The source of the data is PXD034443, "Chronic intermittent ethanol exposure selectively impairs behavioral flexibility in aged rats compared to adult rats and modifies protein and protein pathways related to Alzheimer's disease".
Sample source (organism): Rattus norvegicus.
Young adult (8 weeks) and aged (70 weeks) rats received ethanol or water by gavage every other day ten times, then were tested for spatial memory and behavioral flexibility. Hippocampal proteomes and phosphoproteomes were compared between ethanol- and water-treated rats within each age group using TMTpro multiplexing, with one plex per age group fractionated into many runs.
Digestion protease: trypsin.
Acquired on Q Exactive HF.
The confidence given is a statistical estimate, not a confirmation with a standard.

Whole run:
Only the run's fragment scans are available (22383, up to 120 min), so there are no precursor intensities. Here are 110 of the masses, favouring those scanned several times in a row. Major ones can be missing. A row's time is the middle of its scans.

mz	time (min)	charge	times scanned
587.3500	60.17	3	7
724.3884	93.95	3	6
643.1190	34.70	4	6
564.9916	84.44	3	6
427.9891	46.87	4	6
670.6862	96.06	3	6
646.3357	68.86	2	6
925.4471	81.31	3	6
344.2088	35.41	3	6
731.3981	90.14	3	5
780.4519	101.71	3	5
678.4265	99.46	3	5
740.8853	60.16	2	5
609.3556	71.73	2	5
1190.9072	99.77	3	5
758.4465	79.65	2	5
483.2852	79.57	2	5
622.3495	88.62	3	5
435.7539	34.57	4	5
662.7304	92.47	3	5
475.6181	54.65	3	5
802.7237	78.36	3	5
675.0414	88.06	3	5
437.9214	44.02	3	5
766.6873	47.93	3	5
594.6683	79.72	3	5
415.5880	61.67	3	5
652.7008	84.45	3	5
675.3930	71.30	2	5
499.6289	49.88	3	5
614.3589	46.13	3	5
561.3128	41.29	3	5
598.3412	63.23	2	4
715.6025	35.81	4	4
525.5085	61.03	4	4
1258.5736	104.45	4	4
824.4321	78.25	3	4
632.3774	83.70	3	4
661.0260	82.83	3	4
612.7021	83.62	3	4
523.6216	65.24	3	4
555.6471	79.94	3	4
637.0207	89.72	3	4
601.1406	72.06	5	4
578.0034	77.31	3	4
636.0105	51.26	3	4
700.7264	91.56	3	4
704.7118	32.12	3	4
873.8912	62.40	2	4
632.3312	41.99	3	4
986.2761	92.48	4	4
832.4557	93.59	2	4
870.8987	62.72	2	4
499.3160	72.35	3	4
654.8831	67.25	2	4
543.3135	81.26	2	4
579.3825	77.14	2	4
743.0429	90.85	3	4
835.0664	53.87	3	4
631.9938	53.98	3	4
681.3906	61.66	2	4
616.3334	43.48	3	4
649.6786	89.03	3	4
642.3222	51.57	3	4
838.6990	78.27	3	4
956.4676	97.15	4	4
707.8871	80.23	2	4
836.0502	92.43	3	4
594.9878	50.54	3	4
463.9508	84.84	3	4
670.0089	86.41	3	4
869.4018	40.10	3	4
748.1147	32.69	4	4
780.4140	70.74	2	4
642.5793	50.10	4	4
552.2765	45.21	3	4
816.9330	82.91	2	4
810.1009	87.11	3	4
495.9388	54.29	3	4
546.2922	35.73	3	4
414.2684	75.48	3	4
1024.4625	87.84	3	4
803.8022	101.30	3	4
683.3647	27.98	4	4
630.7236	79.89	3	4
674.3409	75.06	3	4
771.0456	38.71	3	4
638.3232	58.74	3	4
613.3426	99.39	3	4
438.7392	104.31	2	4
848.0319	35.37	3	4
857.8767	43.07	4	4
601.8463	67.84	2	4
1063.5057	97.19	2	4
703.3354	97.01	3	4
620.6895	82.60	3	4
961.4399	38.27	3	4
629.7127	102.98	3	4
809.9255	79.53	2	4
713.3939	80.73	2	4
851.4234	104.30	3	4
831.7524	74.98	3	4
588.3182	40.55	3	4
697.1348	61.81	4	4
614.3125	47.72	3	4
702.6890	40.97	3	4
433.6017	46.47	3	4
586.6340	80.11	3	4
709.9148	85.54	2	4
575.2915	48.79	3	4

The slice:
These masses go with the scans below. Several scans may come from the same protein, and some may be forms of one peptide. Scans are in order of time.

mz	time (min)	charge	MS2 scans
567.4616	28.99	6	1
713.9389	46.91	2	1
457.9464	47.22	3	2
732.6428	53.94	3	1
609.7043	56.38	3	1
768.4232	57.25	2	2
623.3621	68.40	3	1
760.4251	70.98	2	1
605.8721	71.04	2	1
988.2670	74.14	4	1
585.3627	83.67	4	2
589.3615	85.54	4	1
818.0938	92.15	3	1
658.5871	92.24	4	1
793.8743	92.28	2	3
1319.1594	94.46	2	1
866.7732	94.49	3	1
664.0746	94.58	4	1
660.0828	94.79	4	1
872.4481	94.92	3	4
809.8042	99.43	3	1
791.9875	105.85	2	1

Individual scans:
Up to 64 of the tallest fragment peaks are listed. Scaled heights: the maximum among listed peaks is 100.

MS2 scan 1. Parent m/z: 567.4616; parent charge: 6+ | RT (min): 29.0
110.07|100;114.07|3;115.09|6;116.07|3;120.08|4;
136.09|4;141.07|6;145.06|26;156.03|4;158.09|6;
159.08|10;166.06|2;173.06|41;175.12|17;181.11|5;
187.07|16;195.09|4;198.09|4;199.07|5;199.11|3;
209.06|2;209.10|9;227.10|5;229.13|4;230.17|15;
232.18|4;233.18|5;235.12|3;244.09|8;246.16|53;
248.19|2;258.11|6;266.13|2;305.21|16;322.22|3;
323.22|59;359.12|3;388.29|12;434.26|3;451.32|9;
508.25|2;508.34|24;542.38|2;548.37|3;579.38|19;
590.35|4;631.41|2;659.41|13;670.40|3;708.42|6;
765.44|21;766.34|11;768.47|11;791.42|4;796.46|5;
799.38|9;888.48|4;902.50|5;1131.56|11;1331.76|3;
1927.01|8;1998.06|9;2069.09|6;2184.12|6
Fragment matches:
| m/z | ion |
|---|---|
| 451.32 | y1+ +K[TMTpro] |
| 508.34 | y2+ +G |
| 579.38 | y3+ +A |
| 708.42 | y4+ +E |
| 765.44 | y5+ +G |
| 902.50 | y6+ +H |
| 173.06 | b2+ +DG |
| 244.09 | b3+ +A |
| 359.12 | b4+ +D |
| 2069.09 | b14+ |
| 2184.12 | b15+ +D |
| 145.06 | a2+ |
| 159.08 | internal AD-CO |
| 181.11 | internal AH-CO |
| 187.07 | internal AD |
| 195.09 | internal HG |
| 199.11 | internal PE-CO |
| 209.10 | internal AH |
| 227.10 | internal PE |
| 235.12 | internal HP |
| 258.11 | internal ADA |
| 266.13 | internal AHG |
| 659.41 | internal PEK[TMTpro] |
| 791.42 | internal QDK[TMTpro]D |
| 796.46 | internal PEK[TMTpro]H |
| 888.48 | internal PQDK[TMTpro]D |
| 110.07 | immonium H |
| 305.21 | cleaved tag |
Rank 1: DGADAAPEK[TMTpro]HPQDK[TMTpro]DGADAHGEAGK[TMTpro]
Probability correct: 90%
Protein: Ubiquitin carboxyl-terminal hydrolase MINDY-1 (Mindy1, Q5BJQ2)

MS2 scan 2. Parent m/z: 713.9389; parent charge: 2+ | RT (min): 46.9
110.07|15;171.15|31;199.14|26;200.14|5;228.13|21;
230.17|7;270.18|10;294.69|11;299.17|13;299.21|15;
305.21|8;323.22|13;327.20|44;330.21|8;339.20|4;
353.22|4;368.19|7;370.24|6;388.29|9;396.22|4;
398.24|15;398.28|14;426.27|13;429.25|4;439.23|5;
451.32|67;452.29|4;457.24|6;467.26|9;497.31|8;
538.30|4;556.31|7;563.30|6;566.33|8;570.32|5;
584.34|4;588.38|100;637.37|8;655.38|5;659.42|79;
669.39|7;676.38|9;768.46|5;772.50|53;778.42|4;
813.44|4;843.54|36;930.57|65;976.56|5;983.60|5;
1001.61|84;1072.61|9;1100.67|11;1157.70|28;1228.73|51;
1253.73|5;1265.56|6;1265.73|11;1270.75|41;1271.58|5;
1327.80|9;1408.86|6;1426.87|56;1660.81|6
Fragment matches:
| m/z | ion |
|---|---|
| 451.32 | y1+ +K[TMTpro] |
| 588.38 | y2+ +H |
| 659.42 | y3+ +A |
| 772.50 | y4+ +L |
| 843.54 | y5+ +A |
| 930.57 | y6+ +S |
| 1001.61 | y7+ +A |
| 1100.67 | y8+ +V |
| 1157.70 | y9+ +G |
| 1228.73 | y10+ +A |
| 1327.80 | y11+ +V |
| 199.14 | b2+ +VV |
| 270.18 | b3+ +A |
| 327.20 | b4+ +G |
| 426.27 | b5+ +V |
| 497.31 | b6+ +A |
| 584.34 | b7+ +S |
| 655.38 | b8+ +A |
| 768.46 | b9+ +L |
| 976.56 | b11+ +AH |
| 983.60 | y7-H2O+ |
| 566.33 | b7-H2O+ |
| 637.37 | b8-H2O+ |
| 171.15 | a2+ |
| 299.21 | a4+ |
| 398.28 | a5+ |
| 1426.87 | prec+ |
| 228.13 | internal VAG |
| 299.17 | internal AGVA |
| 110.07 | immonium H |
| 305.21 | cleaved tag |
Rank 1: VVAGVASALAHK[TMTpro]
Probability correct: 99%
Protein: Hemoglobin subunit beta-1 (Hbb, P02091) (or a close relative)

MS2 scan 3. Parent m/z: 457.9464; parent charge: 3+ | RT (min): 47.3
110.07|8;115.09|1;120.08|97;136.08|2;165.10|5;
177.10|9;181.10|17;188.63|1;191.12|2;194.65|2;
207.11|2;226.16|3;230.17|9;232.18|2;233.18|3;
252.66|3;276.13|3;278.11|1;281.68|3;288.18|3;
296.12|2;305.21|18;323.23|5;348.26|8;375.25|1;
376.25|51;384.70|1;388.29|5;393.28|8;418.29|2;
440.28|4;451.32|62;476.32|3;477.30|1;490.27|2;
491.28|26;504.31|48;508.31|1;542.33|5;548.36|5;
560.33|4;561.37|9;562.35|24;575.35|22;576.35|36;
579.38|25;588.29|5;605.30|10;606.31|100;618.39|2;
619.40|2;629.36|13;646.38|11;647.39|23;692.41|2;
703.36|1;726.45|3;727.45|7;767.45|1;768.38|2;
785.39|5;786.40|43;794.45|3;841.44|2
Fragment matches:
| m/z | ion |
|---|---|
| 451.32 | y1+ +K[TMTpro] |
| 226.16 | y1++ |
| 579.38 | y2+ +Q |
| 726.45 | y3+ +F |
| 376.25 | b1+ +[TMTpro]-A |
| 504.31 | b2+ +Q |
| 575.35 | b3+ +A |
| 646.38 | b4+ +A |
| 561.37 | y2-H2O+ |
| 562.35 | y2-NH3+ |
| 281.68 | y2-NH3++ |
| 629.36 | b4-NH3+ |
| 348.26 | a1+ |
| 476.32 | a2+ |
| 618.39 | a4+ |
| 276.13 | internal FQ |
| 120.08 | immonium F |
| 305.21 | cleaved tag |
Rank 1: [TMTpro]-AQAAFQK[TMTpro]
Probability correct: 99%
Protein: Hemoglobin subunit beta-1 (Hbb, P02091) (or a close relative)

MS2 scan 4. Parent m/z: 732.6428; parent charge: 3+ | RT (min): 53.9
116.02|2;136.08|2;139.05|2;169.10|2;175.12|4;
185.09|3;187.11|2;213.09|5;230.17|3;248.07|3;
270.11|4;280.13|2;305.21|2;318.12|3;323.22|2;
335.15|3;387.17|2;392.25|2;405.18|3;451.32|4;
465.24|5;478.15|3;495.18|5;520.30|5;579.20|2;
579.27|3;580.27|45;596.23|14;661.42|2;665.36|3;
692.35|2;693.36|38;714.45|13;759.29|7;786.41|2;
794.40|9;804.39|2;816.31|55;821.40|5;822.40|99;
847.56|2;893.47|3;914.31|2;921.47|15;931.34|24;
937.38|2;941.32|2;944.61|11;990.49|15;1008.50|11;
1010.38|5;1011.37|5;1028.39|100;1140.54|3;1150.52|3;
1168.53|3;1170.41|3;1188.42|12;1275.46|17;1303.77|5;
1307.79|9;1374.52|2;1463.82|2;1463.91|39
Fragment matches:
| m/z | ion |
|---|---|
| 175.12 | y1+ +R |
| 335.15 | y2+ +C[Carbamidomethyl] |
| 495.18 | y3+ +C[Carbamidomethyl] |
| 596.23 | y4+ +T |
| 759.29 | y5+ +Y |
| 816.31 | y6+ +G |
| 931.34 | y7+ +D |
| 1028.39 | y8+ +P |
| 1188.42 | y9+ +C[Carbamidomethyl] |
| 1275.46 | y10+ +S |
| 1374.52 | y11+ +V |
| 465.24 | b1+ +[TMTpro]-C[Carbamidomethyl] |
| 580.27 | b2+ +D |
| 693.36 | b3+ +L |
| 822.40 | b4+ +E |
| 921.47 | b5+ +V |
| 1008.50 | b6+ +S |
| 1168.53 | b7+ +C[Carbamidomethyl] |
| 318.12 | y2-NH3+ |
| 478.15 | y3-NH3+ |
| 579.20 | y4-NH3+ |
| 914.31 | y7-NH3+ |
| 1010.38 | y8-H2O+ |
| 1011.37 | y8-NH3+ |
| 1170.41 | y9-H2O+ |
| 804.39 | b4-H2O+ |
| 990.49 | b6-H2O+ |
| 1150.52 | b7-H2O+ |
| 665.36 | a3+ |
| 794.40 | a4+ |
| 893.47 | a5+ |
| 1140.54 | a7+ |
| 169.10 | internal VS-H2O |
| 185.09 | internal PD-CO |
| 187.11 | internal VS |
| 213.09 | internal PD |
| 248.07 | internal SC[Carbamidomethyl] |
| 270.11 | internal PDG |
| 136.08 | immonium Y |
| 305.21 | cleaved tag |
Rank 1: [TMTpro]-C[Carbamidomethyl]DLEVSC[Carbamidomethyl]PDGYTC[Carbamidomethyl]C[Carbamidomethyl]R
Probability correct: 99%
Protein: Progranulin (Grn, P23785)

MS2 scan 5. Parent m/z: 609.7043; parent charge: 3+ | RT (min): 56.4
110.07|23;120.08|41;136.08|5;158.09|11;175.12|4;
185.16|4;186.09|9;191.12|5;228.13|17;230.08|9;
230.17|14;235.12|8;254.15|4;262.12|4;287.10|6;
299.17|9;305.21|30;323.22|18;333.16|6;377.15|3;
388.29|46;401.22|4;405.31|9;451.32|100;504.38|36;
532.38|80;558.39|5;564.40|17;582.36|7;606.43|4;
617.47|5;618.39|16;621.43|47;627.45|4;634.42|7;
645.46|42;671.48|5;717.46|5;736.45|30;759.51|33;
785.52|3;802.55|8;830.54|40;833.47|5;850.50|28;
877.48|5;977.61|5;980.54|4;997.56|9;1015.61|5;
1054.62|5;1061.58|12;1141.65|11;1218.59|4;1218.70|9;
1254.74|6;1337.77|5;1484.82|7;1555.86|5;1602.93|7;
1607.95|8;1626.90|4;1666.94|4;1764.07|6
Fragment matches:
| m/z | ion |
|---|---|
| 451.32 | y1+ +K[TMTpro] |
| 564.40 | y2+ +L |
| 621.43 | y3+ +G |
| 736.45 | y4+ +D |
| 850.50 | y5+ +N |
| 997.56 | y6+ +F |
| 532.38 | b2+ +K[TMTpro]V |
| 645.46 | b3+ +I |
| 759.51 | b4+ +N |
| 830.54 | b5+ +A |
| 977.61 | b6+ +F |
| 833.47 | y5-NH3+ |
| 980.54 | y6-NH3+ |
| 627.45 | b3-H2O+ |
| 405.31 | a1+ |
| 504.38 | a2+ |
| 617.47 | a3+ |
| 802.55 | a5+ |
| 158.09 | internal NA-CO |
| 186.09 | internal NA |
| 228.13 | internal IN |
| 230.08 | internal ND |
| 262.12 | internal FN |
| 287.10 | internal NDG |
| 299.17 | internal INA |
| 333.16 | internal NAF |
| 377.15 | internal FND |
| 120.08 | immonium F |
| 305.21 | cleaved tag |
Rank 1: K[TMTpro]VINAFNDGLK[TMTpro]
Probability correct: 95%
Protein: Hemoglobin subunit beta-1 (Hbb, P02091) (or a close relative)

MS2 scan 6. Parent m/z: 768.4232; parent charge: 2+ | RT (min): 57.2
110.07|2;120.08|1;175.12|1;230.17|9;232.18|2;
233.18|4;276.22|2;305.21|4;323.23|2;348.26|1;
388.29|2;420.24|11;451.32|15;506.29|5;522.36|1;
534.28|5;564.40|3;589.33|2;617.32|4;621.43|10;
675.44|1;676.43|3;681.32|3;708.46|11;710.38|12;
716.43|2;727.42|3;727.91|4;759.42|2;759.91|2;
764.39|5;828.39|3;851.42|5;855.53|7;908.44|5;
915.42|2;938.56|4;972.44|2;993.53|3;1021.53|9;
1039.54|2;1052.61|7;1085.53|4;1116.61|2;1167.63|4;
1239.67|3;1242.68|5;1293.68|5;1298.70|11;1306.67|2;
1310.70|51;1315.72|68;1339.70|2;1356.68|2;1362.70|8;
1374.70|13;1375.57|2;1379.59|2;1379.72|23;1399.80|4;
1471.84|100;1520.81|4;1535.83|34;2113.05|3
Fragment matches:
| m/z | ion |
|---|---|
| 451.32 | y1+ +K[TMTpro] |
| 564.40 | y2+ +L |
| 621.43 | y3+ +G |
| 708.46 | y4+ +S |
| 855.53 | y5+ +F |
| 1116.61 | y7+ +NM[Oxidation] |
| 420.24 | b1+ +[TMTpro]-D |
| 534.28 | b2+ +N |
| 681.32 | b3+ +M[Oxidation] |
| 828.39 | b4+ +F |
| 915.42 | b5+ +S |
| 972.44 | b6+ +G |
| 1085.53 | b7+ +L |
| 938.56 | y6-CH4SO+ |
| 1052.61 | y7-CH4SO+ |
| 617.32 | b3-CH4SO+ |
| 764.39 | b4-CH4SO+ |
| 851.42 | b5-CH4SO+ |
| 908.44 | b6-CH4SO+ |
| 1021.53 | b7-CH4SO+ |
| 506.29 | a2+ |
| 759.42 | prec-H2O++ |
| 759.91 | prec-NH3++ |
| 1535.83 | prec+ |
| 120.08 | immonium F |
| 305.21 | cleaved tag |
Rank 1: [TMTpro]-DNM[Oxidation]FSGLK[TMTpro]
Probability correct: 99%
Protein: Glucose-6-phosphate isomerase (Gpi, Q6P6V0)

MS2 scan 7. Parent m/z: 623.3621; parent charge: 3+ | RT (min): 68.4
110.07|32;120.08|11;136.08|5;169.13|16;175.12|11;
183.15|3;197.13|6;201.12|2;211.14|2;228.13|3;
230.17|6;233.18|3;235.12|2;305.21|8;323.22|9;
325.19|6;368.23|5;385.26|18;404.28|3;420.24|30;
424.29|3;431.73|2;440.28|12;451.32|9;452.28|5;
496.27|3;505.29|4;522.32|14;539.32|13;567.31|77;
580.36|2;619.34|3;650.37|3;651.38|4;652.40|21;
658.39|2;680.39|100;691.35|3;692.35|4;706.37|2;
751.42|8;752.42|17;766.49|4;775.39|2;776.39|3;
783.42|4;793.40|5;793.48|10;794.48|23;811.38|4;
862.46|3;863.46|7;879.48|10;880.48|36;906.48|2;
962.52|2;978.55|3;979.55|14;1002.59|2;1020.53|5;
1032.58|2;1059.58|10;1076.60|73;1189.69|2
Fragment matches:
| m/z | ion |
|---|---|
| 175.12 | y1+ +R |
| 385.26 | y3+ +PI |
| 522.32 | y4+ +H |
| 650.37 | y5+ +Q |
| 751.42 | y6+ +T |
| 879.48 | y7+ +Q |
| 978.55 | y8+ +V |
| 420.24 | b1+ +[TMTpro]-D |
| 567.31 | b2+ +F |
| 680.39 | b3+ +L |
| 793.48 | b4+ +I |
| 368.23 | y3-NH3+ |
| 505.29 | y4-NH3+ |
| 862.46 | y7-NH3+ |
| 431.73 | y7-NH3++ |
| 539.32 | a2+ |
| 652.40 | a3+ |
| 169.13 | internal PV-CO |
| 183.15 | internal IP-CO |
| 197.13 | internal PV |
| 211.14 | internal IP |
| 228.13 | internal VQ |
| 235.12 | internal HP |
| 325.19 | internal PVQ |
| 691.35 | internal PVQTQH |
| 110.07 | immonium H |
| 120.08 | immonium F |
| 305.21 | cleaved tag |
Rank 1: [TMTpro]-DFLIPVQTQHPIR
Probability correct: 99%
Protein: Glucose-6-phosphate isomerase (Gpi, Q6P6V0)

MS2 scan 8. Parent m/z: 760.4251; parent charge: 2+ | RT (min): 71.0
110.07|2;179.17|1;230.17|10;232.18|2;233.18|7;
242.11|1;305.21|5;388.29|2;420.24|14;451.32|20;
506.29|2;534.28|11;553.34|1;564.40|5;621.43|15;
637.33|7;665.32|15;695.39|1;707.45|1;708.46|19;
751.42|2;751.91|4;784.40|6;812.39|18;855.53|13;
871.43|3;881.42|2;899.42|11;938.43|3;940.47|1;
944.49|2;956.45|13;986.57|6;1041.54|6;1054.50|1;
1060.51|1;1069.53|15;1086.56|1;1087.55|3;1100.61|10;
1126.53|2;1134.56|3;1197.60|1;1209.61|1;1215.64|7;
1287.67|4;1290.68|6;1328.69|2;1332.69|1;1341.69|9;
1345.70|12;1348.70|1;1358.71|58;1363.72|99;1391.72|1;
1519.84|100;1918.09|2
Against scan 6, this peptide measures about 16.00 Da lighter. The peaks in common include that scan's b1+, b2+, y1+, y2+, y3+, y4+ and y5+. Shifted by that mass: scan 6's b3+ to 665.32, b4+ to 812.39, b5+ to 899.42, b6+ to 956.45, b7+ to 1069.53.
Fragment matches:
| m/z | ion |
|---|---|
| 451.32 | y1+ +K[TMTpro] |
| 564.40 | y2+ +L |
| 621.43 | y3+ +G |
| 708.46 | y4+ +S |
| 855.53 | y5+ +F |
| 986.57 | y6+ +M |
| 1100.61 | y7+ +N |
| 420.24 | b1+ +[TMTpro]-D |
| 534.28 | b2+ +N |
| 665.32 | b3+ +M |
| 812.39 | b4+ +F |
| 899.42 | b5+ +S |
| 956.45 | b6+ +G |
| 1069.53 | b7+ +L |
| 881.42 | b5-H2O+ |
| 938.43 | b6-H2O+ |
| 506.29 | a2+ |
| 637.33 | a3+ |
| 784.40 | a4+ |
| 871.43 | a5+ |
| 1041.54 | a7+ |
| 751.42 | prec-H2O++ |
| 751.91 | prec-NH3++ |
| 1519.84 | prec+ |
| 305.21 | cleaved tag |
Rank 1: [TMTpro]-DNMFSGLK[TMTpro]
Probability correct: 99%
Protein: Glucose-6-phosphate isomerase (Gpi, Q6P6V0)

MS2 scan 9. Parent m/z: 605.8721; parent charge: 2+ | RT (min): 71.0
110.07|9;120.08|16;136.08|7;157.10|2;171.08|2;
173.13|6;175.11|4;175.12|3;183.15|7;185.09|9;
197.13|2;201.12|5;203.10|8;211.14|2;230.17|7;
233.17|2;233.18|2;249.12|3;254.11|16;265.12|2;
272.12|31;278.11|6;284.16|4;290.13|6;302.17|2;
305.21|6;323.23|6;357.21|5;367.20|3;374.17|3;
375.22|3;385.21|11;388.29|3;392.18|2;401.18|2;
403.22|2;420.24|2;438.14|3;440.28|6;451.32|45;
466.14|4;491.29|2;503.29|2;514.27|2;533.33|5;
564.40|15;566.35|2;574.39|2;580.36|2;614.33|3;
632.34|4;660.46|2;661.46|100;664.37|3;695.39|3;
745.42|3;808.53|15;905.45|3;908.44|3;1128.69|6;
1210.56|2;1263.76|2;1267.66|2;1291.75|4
Fragment matches:
| m/z | ion |
|---|---|
| 451.32 | y1+ +K[TMTpro] |
| 564.40 | y2+ +I |
| 661.46 | y3+ +P |
| 808.53 | y4+ +F |
| 203.10 | b2+ +TT |
| 290.13 | b3+ +S |
| 403.22 | b4+ +L |
| 185.09 | b2-H2O+ |
| 272.12 | b3-H2O+ |
| 385.21 | b4-H2O+ |
| 175.11 | a2+ |
| 375.22 | a4+ |
| 173.13 | internal SL-CO |
| 183.15 | internal PI-CO |
| 201.12 | internal SL |
| 211.14 | internal PI |
| 284.16 | internal TSL-H2O |
| 302.17 | internal TSL |
| 120.08 | immonium F |
| 305.21 | cleaved tag |
Rank 1: TTSLFPIK[TMTpro]
Probability correct: 99%
Protein: Sorting nexin-1 (Snx1, Q99N27)

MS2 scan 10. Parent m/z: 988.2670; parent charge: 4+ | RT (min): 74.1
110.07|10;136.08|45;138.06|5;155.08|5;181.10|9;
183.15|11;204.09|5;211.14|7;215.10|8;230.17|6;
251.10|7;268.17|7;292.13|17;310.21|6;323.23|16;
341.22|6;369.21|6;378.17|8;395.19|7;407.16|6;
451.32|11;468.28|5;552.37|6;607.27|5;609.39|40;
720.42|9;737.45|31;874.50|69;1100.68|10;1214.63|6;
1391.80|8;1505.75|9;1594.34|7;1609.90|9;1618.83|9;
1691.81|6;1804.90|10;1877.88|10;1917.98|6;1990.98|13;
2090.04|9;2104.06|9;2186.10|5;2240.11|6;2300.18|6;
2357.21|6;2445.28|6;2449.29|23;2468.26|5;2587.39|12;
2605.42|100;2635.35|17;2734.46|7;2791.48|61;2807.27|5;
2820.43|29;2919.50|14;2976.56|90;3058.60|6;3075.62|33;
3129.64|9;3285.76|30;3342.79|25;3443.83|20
Fragment matches:
| m/z | ion |
|---|---|
| 451.32 | y1+ +K[TMTpro] |
| 552.37 | y2+ +T |
| 609.39 | y3+ +G |
| 737.45 | y4+ +Q |
| 874.50 | y5+ +H |
| 1100.68 | y7+ +LI |
| 1391.80 | y9+ +YQ |
| 1609.90 | y11+ +AF |
| 720.42 | y4-NH3+ |
| 2186.10 | b18-H2O+ |
| 268.17 | internal GPI |
| 310.21 | internal PIV |
| 369.21 | internal TGPI |
| 407.16 | internal DYQ |
| 110.07 | immonium H |
| 136.08 | immonium Y |
Rank 1: [TMTpro]-VDYQTGPIVWGEPGTNGQHAFYQLIHQGTK[TMTpro]
Probability correct: 90%
Protein: Glucose-6-phosphate isomerase (Gpi, Q6P6V0)

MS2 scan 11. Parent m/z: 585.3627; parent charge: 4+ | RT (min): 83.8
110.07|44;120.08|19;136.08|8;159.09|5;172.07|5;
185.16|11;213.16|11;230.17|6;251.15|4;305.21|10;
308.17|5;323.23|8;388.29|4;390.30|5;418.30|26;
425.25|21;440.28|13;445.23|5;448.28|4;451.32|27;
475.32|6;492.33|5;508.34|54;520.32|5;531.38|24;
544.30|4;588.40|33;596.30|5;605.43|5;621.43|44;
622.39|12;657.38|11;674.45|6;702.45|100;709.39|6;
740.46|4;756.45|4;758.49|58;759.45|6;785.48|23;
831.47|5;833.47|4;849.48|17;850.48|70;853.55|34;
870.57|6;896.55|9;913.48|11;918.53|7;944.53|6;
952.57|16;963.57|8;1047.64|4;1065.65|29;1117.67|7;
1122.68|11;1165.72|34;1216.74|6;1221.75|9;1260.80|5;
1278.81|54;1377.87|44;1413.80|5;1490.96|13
Fragment matches:
| m/z | ion |
|---|---|
| 451.32 | y1+ +K[TMTpro] |
| 508.34 | y2+ +G |
| 621.43 | y3+ +L |
| 758.49 | y4+ +H |
| 448.28 | y5++ +H |
| 952.57 | y6+ +G |
| 1065.65 | y7+ +L |
| 418.30 | b1+ +[TMTpro]-L |
| 531.38 | b2+ +L |
| 588.40 | b3+ +G |
| 702.45 | b4+ +N |
| 849.48 | b5+ +M[Oxidation] |
| 785.48 | b5-CH4SO+ |
| 831.47 | b5-H2O+ |
| 390.30 | a1+ |
| 674.45 | a4+ |
| 172.07 | internal GN |
| 185.16 | internal IV-CO |
| 213.16 | internal IV |
| 251.15 | internal HL |
| 308.17 | internal LGH |
| 445.23 | internal LGHH |
| 110.07 | immonium H |
| 305.21 | cleaved tag |
Rank 1: [TMTpro]-LLGNM[Oxidation]IVIVLGHHLGK[TMTpro]
Probability correct: 99%
Protein: Hemoglobin subunit beta-1 (Hbb, P02091) (or a close relative)

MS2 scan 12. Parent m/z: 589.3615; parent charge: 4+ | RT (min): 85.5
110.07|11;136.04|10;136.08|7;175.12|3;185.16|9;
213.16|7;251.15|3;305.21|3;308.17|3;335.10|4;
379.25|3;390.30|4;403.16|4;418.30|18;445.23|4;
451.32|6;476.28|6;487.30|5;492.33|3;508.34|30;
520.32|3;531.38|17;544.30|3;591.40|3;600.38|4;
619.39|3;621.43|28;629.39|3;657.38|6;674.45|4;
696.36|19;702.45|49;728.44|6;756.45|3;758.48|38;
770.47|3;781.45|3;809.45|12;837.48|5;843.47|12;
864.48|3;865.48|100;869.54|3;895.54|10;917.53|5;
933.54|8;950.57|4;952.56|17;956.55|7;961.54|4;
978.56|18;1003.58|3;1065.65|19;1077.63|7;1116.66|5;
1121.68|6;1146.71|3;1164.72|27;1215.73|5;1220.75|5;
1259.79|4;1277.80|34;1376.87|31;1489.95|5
Compared with scan 11, this peptide measures about 16.00 Da heavier. The peaks in common include scan 11's b2+, b4+, y1+, y2+, y3+, y4+, y6+ and y7+. Moved by the same mass: that scan's b5+ to 865.48.
Fragment matches:
| m/z | ion |
|---|---|
| 451.32 | y1+ +K[TMTpro] |
| 508.34 | y2+ +G |
| 621.43 | y3+ +L |
| 758.48 | y4+ +H |
| 895.54 | y5+ +H |
| 952.56 | y6+ +G |
| 1065.65 | y7+ +L |
| 1164.72 | y8+ +V |
| 1277.80 | y9+ +I |
| 1376.87 | y10+ +V |
| 1489.95 | y11+ +I |
| 418.30 | b1+ +[TMTpro]-L |
| 531.38 | b2+ +L |
| 702.45 | b4+ +GN |
| 865.48 | b5+ +M[Dioxidation] |
| 978.56 | b6+ +I |
| 1077.63 | b7+ +V |
| 961.54 | b6-NH3+ |
| 390.30 | a1+ |
| 674.45 | a4+ |
| 837.48 | a5+ |
| 950.57 | a6+ |
| 185.16 | internal IV-CO |
| 213.16 | internal IV |
| 251.15 | internal HL |
| 308.17 | internal LGH |
| 335.10 | internal GNM[Dioxidation] |
| 445.23 | internal LGHH |
| 110.07 | immonium H |
| 305.21 | cleaved tag |
Rank 1: [TMTpro]-LLGNM[Dioxidation]IVIVLGHHLGK[TMTpro]
Probability correct: 90%
Protein: Hemoglobin subunit beta-1 (Hbb, P02091) (or a close relative)

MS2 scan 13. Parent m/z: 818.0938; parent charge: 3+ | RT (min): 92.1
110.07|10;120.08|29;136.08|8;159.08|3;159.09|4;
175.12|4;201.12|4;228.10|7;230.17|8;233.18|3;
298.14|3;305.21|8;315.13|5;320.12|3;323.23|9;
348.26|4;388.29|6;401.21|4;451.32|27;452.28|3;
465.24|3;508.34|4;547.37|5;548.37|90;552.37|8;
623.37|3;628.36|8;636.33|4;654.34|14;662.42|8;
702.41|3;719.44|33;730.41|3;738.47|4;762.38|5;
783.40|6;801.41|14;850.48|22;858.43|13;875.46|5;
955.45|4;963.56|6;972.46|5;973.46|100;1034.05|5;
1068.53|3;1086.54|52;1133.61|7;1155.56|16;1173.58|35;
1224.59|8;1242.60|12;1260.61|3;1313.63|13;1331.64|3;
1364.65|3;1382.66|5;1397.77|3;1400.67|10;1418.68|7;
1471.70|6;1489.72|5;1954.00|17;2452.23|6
Fragment matches:
| m/z | ion |
|---|---|
| 451.32 | y1+ +K[TMTpro] |
| 548.37 | y2+ +P |
| 662.42 | y3+ +N |
| 719.44 | y4+ +G |
| 850.48 | y5+ +M |
| 963.56 | y6+ +I |
| 452.28 | b1+ +[TMTpro]-F |
| 654.34 | b3+ +DS |
| 801.41 | b4+ +F |
| 858.43 | b5+ +G |
| 973.46 | b6+ +D |
| 1086.54 | b7+ +L |
| 1173.58 | b8+ +S |
| 1260.61 | b9+ +S |
| 1331.64 | b10+ +A |
| 1418.68 | b11+ +S |
| 1489.72 | b12+ +A |
| 702.41 | y4-NH3+ |
| 636.33 | b3-H2O+ |
| 783.40 | b4-H2O+ |
| 955.45 | b6-H2O+ |
| 1068.53 | b7-H2O+ |
| 1155.56 | b8-H2O+ |
| 1242.60 | b9-H2O+ |
| 1313.63 | b10-H2O+ |
| 1400.67 | b11-H2O+ |
| 1471.70 | b12-H2O+ |
| 159.08 | internal SA |
| 201.12 | internal LS |
| 320.12 | internal FGD |
| 120.08 | immonium F |
| 305.21 | cleaved tag |
Rank 1: [TMTpro]-FDSFGDLSSASAIMGNPK[TMTpro]
Probability correct: 99%
Protein: Hemoglobin subunit beta-1 (Hbb, P02091) (or a close relative)

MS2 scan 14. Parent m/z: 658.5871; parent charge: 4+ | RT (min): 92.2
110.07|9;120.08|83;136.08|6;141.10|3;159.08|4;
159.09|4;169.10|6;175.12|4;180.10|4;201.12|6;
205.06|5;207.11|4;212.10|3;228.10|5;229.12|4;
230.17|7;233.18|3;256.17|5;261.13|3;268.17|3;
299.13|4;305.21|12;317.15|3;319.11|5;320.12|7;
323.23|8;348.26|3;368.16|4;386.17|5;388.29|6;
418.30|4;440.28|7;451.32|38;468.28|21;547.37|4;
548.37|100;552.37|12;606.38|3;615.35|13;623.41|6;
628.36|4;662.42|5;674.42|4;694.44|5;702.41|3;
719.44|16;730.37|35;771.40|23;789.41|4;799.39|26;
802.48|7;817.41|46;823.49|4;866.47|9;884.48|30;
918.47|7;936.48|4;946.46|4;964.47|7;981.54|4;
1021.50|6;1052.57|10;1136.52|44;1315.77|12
Relative to scan 13, the neutral mass is about 179.06 Da heavier. Recurring here: that scan's y1+, y2+, y3+ and y4+.
Fragment matches:
| m/z | ion |
|---|---|
| 451.32 | y1+ +K[TMTpro] |
| 548.37 | y2+ +P |
| 662.42 | y3+ +N |
| 719.44 | y4+ +G |
| 866.47 | y5+ +M[Oxidation] |
| 468.28 | b1+ +[TMTpro]-Y |
| 615.35 | b2+ +F |
| 730.37 | b3+ +D |
| 817.41 | b4+ +S |
| 964.47 | b5+ +F |
| 1021.50 | b6+ +G |
| 1136.52 | b7+ +D |
| 702.41 | y4-NH3+ |
| 802.48 | y5-CH4SO+ |
| 799.39 | b4-H2O+ |
| 946.46 | b5-H2O+ |
| 440.28 | a1+ |
| 789.41 | a4+ |
| 936.48 | a5+ |
| 159.08 | internal SA |
| 201.12 | internal LS |
| 205.06 | internal M[Oxidation]G |
| 212.10 | internal NP |
| 229.12 | internal DL |
| 261.13 | internal IM[Oxidation] |
| 317.15 | internal SASA |
| 319.11 | internal M[Oxidation]GN |
| 320.12 | internal FGD |
| 120.08 | immonium F |
| 136.08 | immonium Y |
| 305.21 | cleaved tag |
Rank 1: [TMTpro]-YFDSFGDLSSASAIM[Oxidation]GNPK[TMTpro]
Probability correct: 99%
Protein: Hemoglobin subunit beta-1 (Hbb, P02091) (or a close relative)

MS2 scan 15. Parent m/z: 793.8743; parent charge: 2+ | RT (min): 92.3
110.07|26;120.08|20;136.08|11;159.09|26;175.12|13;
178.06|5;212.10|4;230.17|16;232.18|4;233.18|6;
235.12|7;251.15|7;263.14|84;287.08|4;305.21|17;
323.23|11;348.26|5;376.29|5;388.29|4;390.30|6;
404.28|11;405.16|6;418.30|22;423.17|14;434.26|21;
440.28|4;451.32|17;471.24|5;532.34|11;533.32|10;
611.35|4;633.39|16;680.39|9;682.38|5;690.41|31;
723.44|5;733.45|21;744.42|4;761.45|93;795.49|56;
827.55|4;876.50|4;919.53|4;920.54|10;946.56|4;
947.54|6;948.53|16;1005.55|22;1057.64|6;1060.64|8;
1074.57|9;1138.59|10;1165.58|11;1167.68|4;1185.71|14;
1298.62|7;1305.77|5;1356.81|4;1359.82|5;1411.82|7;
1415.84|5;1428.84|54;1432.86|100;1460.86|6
Fragment matches:
| m/z | ion |
|---|---|
| 263.14 | y2+ +PF |
| 423.17 | y3+ +C[Carbamidomethyl] |
| 418.30 | b1+ +[TMTpro]-L |
| 532.34 | b2+ +N |
| 633.39 | b3+ +T |
| 690.41 | b4+ +G |
| 761.45 | b5+ +A |
| 405.16 | y3-H2O+ |
| 744.42 | b5-NH3+ |
| 390.30 | a1+ |
| 733.45 | a5+ |
| 120.08 | immonium F |
| 159.09 | immonium W |
| 305.21 | cleaved tag |
Rank 1: [TMTpro]-LNTGAWGC[Carbamidomethyl]C[Carbamidomethyl]PF
Probability correct: 99%
Protein: Progranulin (Grn, P23785)

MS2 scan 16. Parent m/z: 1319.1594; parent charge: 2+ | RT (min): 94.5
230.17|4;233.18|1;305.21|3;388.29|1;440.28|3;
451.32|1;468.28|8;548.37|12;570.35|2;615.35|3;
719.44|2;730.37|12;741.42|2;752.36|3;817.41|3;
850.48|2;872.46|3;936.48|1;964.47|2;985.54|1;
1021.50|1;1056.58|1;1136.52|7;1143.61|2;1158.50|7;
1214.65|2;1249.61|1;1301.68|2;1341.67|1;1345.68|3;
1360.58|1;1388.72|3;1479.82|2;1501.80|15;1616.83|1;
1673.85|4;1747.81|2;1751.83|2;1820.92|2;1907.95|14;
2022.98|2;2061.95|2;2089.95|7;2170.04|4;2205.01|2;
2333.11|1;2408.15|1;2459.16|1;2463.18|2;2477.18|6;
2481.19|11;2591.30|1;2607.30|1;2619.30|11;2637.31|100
Fragment matches: none made
Rank 1: no reliable match

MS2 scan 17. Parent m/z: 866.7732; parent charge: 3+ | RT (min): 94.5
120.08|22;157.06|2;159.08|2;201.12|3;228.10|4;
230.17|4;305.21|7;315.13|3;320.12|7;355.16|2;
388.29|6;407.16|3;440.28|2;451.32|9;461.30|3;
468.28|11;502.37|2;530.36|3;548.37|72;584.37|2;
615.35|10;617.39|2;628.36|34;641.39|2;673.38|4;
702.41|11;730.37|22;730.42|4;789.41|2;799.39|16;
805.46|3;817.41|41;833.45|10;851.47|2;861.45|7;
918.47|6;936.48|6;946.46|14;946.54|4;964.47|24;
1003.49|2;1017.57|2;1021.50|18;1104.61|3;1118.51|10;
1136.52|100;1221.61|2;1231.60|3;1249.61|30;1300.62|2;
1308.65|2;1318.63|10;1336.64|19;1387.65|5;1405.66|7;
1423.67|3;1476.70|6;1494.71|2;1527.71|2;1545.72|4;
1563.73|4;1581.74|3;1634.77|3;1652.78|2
Compared with scan 14, the neutral mass is about 33.02 Da lighter. The peaks in common include scan 14's b1+, b2+, b4+, b5+, b6+, b7+, y1+ and y2+. Moved by the same mass: that scan's y5+ to 833.45.
Fragment matches:
| m/z | ion |
|---|---|
| 451.32 | y1+ +K[TMTpro] |
| 548.37 | y2+ +P |
| 702.41 | y4+ +GN[Ammonia-loss] |
| 833.45 | y5+ +M |
| 946.54 | y6+ +I |
| 1017.57 | y7+ +A |
| 1104.61 | y8+ +S |
| 789.41 | y13++ |
| 468.28 | b1+ +[TMTpro]-Y |
| 615.35 | b2+ +F |
| 817.41 | b4+ +DS |
| 964.47 | b5+ +F |
| 1021.50 | b6+ +G |
| 1136.52 | b7+ +D |
| 1249.61 | b8+ +L |
| 1336.64 | b9+ +S |
| 1423.67 | b10+ +S |
| 1494.71 | b11+ +A |
| 1581.74 | b12+ +S |
| 1652.78 | b13+ +A |
| 530.36 | y2-H2O+ |
| 628.36 | y3-NH3+ |
| 799.39 | b4-H2O+ |
| 946.46 | b5-H2O+ |
| 1003.49 | b6-H2O+ |
| 1118.51 | b7-H2O+ |
| 1231.60 | b8-H2O+ |
| 1318.63 | b9-H2O+ |
| 1405.66 | b10-H2O+ |
| 1476.70 | b11-H2O+ |
| 1563.73 | b12-H2O+ |
| 1634.77 | b13-H2O+ |
| 440.28 | a1+ |
| 936.48 | a5+ |
| 1221.61 | a8+ |
| 1308.65 | a9+ |
| 159.08 | internal SA |
| 201.12 | internal LS |
| 320.12 | internal FGD |
| 407.16 | internal DSFG |
| 120.08 | immonium F |
| 305.21 | cleaved tag |
Rank 1: [TMTpro]-YFDSFGDLSSASAIMGN[Ammonia-loss]PK[TMTpro]
Probability correct: 75%
Protein: Hemoglobin subunit beta-1 (Hbb, P02091) (or a close relative), if the peptide is right

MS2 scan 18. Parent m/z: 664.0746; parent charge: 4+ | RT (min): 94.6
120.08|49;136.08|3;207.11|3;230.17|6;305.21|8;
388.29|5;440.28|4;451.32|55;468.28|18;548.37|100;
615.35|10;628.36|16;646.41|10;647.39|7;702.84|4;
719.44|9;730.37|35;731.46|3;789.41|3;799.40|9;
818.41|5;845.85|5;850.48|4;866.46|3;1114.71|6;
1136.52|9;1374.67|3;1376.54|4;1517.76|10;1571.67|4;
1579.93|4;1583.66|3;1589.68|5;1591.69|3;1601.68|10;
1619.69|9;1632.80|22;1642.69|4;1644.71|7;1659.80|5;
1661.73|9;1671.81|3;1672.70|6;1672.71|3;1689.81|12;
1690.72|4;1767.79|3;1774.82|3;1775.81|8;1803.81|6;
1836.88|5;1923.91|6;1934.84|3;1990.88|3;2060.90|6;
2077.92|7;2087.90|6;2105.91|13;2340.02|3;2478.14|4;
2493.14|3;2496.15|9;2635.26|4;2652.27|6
Fragment matches: none made
Rank 1: none found

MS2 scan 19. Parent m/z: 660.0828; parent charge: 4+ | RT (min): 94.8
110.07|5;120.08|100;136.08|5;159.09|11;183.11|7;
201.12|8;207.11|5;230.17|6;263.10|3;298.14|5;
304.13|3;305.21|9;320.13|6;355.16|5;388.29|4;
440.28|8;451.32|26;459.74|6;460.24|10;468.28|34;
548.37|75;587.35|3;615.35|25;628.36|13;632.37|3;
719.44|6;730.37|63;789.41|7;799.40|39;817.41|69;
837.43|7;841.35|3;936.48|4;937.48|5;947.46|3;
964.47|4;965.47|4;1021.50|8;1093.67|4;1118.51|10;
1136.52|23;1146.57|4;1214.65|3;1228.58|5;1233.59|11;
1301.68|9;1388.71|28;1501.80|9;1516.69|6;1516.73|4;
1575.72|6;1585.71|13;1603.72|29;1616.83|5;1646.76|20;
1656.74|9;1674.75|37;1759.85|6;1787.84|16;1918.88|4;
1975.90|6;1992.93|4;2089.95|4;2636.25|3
Fragment matches: none made
Rank 1: unassigned

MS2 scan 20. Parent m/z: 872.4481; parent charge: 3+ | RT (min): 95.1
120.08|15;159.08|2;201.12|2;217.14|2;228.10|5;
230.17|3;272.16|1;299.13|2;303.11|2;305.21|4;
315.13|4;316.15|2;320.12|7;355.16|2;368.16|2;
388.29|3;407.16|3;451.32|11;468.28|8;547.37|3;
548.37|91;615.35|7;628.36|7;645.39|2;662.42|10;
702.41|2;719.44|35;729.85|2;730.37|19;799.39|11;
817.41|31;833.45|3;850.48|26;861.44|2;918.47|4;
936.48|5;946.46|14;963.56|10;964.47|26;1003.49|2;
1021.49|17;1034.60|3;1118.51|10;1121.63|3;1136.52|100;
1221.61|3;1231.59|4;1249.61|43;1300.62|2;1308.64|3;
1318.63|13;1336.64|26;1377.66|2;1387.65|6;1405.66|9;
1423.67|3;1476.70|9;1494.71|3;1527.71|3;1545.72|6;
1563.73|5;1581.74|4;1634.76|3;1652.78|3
Compared with scan 14, the neutral mass is about 16.00 Da lighter. The peaks in common include that scan's b4+, b5+, b6+, b7+, y1+, y2+, y3+ and y4+. Moved by the same mass: scan 14's y5+ to 850.48.
Fragment matches:
| m/z | ion |
|---|---|
| 451.32 | y1+ +K[TMTpro] |
| 548.37 | y2+ +P |
| 662.42 | y3+ +N |
| 719.44 | y4+ +G |
| 850.48 | y5+ +M |
| 963.56 | y6+ +I |
| 1034.60 | y7+ +A |
| 1121.63 | y8+ +S |
| 468.28 | b1+ +[TMTpro]-Y |
| 615.35 | b2+ +F |
| 730.37 | b3+ +D |
| 817.41 | b4+ +S |
| 964.47 | b5+ +F |
| 1021.49 | b6+ +G |
| 1136.52 | b7+ +D |
| 1249.61 | b8+ +L |
| 1336.64 | b9+ +S |
| 1423.67 | b10+ +S |
| 1494.71 | b11+ +A |
| 1581.74 | b12+ +S |
| 1652.78 | b13+ +A |
| 645.39 | y3-NH3+ |
| 702.41 | y4-NH3+ |
| 833.45 | y5-NH3+ |
| 799.39 | b4-H2O+ |
| 946.46 | b5-H2O+ |
| 1003.49 | b6-H2O+ |
| 1118.51 | b7-H2O+ |
| 1231.59 | b8-H2O+ |
| 1318.63 | b9-H2O+ |
| 1405.66 | b10-H2O+ |
| 1476.70 | b11-H2O+ |
| 1563.73 | b12-H2O+ |
| 1634.76 | b13-H2O+ |
| 936.48 | a5+ |
| 1221.61 | a8+ |
| 1308.64 | a9+ |
| 159.08 | internal SA |
| 201.12 | internal LS |
| 272.16 | internal SAI |
| 303.11 | internal MGN |
| 320.12 | internal FGD |
| 407.16 | internal DSFG |
| 120.08 | immonium F |
| 305.21 | cleaved tag |
Rank 1: [TMTpro]-YFDSFGDLSSASAIMGNPK[TMTpro]
Probability correct: 99%
Protein: Hemoglobin subunit beta-1 (Hbb, P02091) (or a close relative)

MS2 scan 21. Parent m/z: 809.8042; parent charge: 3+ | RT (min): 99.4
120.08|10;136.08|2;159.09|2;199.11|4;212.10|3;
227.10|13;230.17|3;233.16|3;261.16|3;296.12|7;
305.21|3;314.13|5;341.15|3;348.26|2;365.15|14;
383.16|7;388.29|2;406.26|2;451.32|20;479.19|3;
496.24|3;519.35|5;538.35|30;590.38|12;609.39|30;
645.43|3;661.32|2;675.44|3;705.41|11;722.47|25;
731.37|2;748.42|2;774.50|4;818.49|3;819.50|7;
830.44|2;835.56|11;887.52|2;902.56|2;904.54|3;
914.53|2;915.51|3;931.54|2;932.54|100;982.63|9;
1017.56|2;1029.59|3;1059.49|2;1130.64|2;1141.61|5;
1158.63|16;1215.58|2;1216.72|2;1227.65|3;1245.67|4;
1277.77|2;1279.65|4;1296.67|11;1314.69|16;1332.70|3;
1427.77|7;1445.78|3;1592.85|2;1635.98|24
Fragment matches:
| m/z | ion |
|---|---|
| 451.32 | y1+ +K[TMTpro] |
| 538.35 | y2+ +S |
| 609.39 | y3+ +A |
| 722.47 | y4+ +I |
| 835.56 | y5+ +I |
| 982.63 | y6+ +F |
| 406.26 | b1+ +[TMTpro]-T |
| 519.35 | b2+ +L |
| 590.38 | b3+ +A |
| 705.41 | b4+ +N[Deamidated] |
| 818.49 | b5+ +L |
| 932.54 | b6+ +N |
| 1029.59 | b7+ +P |
| 1158.63 | b8+ +E |
| 1245.67 | b9+ +S |
| 1332.70 | b10+ +S |
| 1445.78 | b11+ +L |
| 1592.85 | b12+ +F |
| 914.53 | b6-H2O+ |
| 915.51 | b6-NH3+ |
| 1141.61 | b8-NH3+ |
| 1227.65 | b9-H2O+ |
| 1314.69 | b10-H2O+ |
| 1427.77 | b11-H2O+ |
| 904.54 | a6+ |
| 1130.64 | a8+ |
| 199.11 | internal PE-CO |
| 212.10 | internal NP |
| 227.10 | internal PE |
| 233.16 | internal LF-CO |
| 261.16 | internal LF |
| 296.12 | internal PES-H2O |
| 314.13 | internal PES |
| 341.15 | internal NPE |
| 661.32 | internal PESSLF |
| 120.08 | immonium F |
| 305.21 | cleaved tag |
Rank 1: [TMTpro]-TLAN[Deamidated]LNPESSLFIIASK[TMTpro]
Probability correct: 99%
Protein: Glucose-6-phosphate isomerase (Gpi, Q6P6V0)

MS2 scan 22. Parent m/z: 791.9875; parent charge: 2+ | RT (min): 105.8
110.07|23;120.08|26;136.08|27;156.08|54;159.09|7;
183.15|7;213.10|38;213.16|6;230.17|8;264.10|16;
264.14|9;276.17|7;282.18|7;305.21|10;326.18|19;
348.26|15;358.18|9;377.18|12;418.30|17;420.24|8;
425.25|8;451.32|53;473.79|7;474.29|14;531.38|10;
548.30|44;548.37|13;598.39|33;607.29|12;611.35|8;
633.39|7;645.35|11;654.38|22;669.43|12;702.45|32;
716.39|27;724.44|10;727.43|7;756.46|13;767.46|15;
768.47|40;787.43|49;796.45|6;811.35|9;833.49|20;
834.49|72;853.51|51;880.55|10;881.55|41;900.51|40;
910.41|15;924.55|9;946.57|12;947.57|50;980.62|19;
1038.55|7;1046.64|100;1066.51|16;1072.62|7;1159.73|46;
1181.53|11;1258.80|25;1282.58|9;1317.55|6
Against scan 11, the neutral mass is about 755.46 Da lighter. Recurring here: that scan's b1+, b2+ and b4+.
Fragment matches:
| m/z | ion |
|---|---|
| 156.08 | y1+ +H |
| 213.10 | y2+ +G |
| 326.18 | y3+ +L |
| 425.25 | y4+ +V |
| 418.30 | b1+ +[TMTpro]-L |
| 531.38 | b2+ +L |
| 702.45 | b4+ +GN |
| 833.49 | b5+ +M |
| 946.57 | b6+ +I |
| 110.07 | immonium H |
| 305.21 | cleaved tag |
Rank 1: [TMTpro]-LLGNMIVIVLGH
Probability correct: 99%
Protein: Hemoglobin subunit beta-1 (Hbb, P02091) (or a close relative)

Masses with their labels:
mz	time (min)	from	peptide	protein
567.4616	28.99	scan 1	DGADAAPEK[TMTpro]HPQDK[TMTpro]DGADAHGEAGK[TMTpro]	Mindy1
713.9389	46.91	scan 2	VVAGVASALAHK[TMTpro]	Hbb (or a close relative)
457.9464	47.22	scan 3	[TMTpro]-AQAAFQK[TMTpro]	Hbb (or a close relative)
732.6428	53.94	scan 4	[TMTpro]-C[Carbamidomethyl]DLEVSC[Carbamidomethyl]PDGYTC[Carbamidomethyl]C[Carbamidomethyl]R	Grn
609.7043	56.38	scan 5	K[TMTpro]VINAFNDGLK[TMTpro]	Hbb (or a close relative)
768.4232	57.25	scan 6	[TMTpro]-DNM[Oxidation]FSGLK[TMTpro]	Gpi
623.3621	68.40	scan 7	[TMTpro]-DFLIPVQTQHPIR	Gpi
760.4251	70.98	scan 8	[TMTpro]-DNMFSGLK[TMTpro]	Gpi
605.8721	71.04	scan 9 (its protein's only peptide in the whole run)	TTSLFPIK[TMTpro]	Snx1 (rests on one peptide)
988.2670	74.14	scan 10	[TMTpro]-VDYQTGPIVWGEPGTNGQHAFYQLIHQGTK[TMTpro]	Gpi
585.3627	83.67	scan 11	[TMTpro]-LLGNM[Oxidation]IVIVLGHHLGK[TMTpro]	Hbb (or a close relative)
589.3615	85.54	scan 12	[TMTpro]-LLGNM[Dioxidation]IVIVLGHHLGK[TMTpro]	Hbb (or a close relative)
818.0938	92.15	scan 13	[TMTpro]-FDSFGDLSSASAIMGNPK[TMTpro]	Hbb (or a close relative)
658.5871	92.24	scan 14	[TMTpro]-YFDSFGDLSSASAIM[Oxidation]GNPK[TMTpro]	Hbb (or a close relative)
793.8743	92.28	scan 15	[TMTpro]-LNTGAWGC[Carbamidomethyl]C[Carbamidomethyl]PF	Grn
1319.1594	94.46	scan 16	unassigned	-
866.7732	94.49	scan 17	[TMTpro]-YFDSFGDLSSASAIMGN[Ammonia-loss]PK[TMTpro] (uncertain)	Hbb (or a close relative), if the peptide is right
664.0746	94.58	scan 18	unassigned	-
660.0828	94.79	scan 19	unassigned	-
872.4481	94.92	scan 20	[TMTpro]-YFDSFGDLSSASAIMGNPK[TMTpro]	Hbb (or a close relative)
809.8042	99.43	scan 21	[TMTpro]-TLAN[Deamidated]LNPESSLFIIASK[TMTpro]	Gpi
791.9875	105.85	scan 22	[TMTpro]-LLGNMIVIVLGH	Hbb (or a close relative)

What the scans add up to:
- Scans 2, 3, 5, 11, 12, 13, 14, 20 and 22: 7 peptides of Hemoglobin subunit beta-1 (Hbb, P02091). These scans cover residues 42-60, 67-77, 106-121 and 127-145 of its 147 residues. 5 of the peptides could also come from a close relative. Scan 17 may belong here too.
- Scans 4 and 15: 2 peptides of Progranulin (Grn, P23785). These scans cover residues 281-306 of its 588 residues.
- Scans 6, 7, 8, 10 and 21: 4 peptides of Glucose-6-phosphate isomerase (Gpi, Q6P6V0). These scans cover residues 82-89, 195-211, 371-400 and 405-417 of its 558 residues.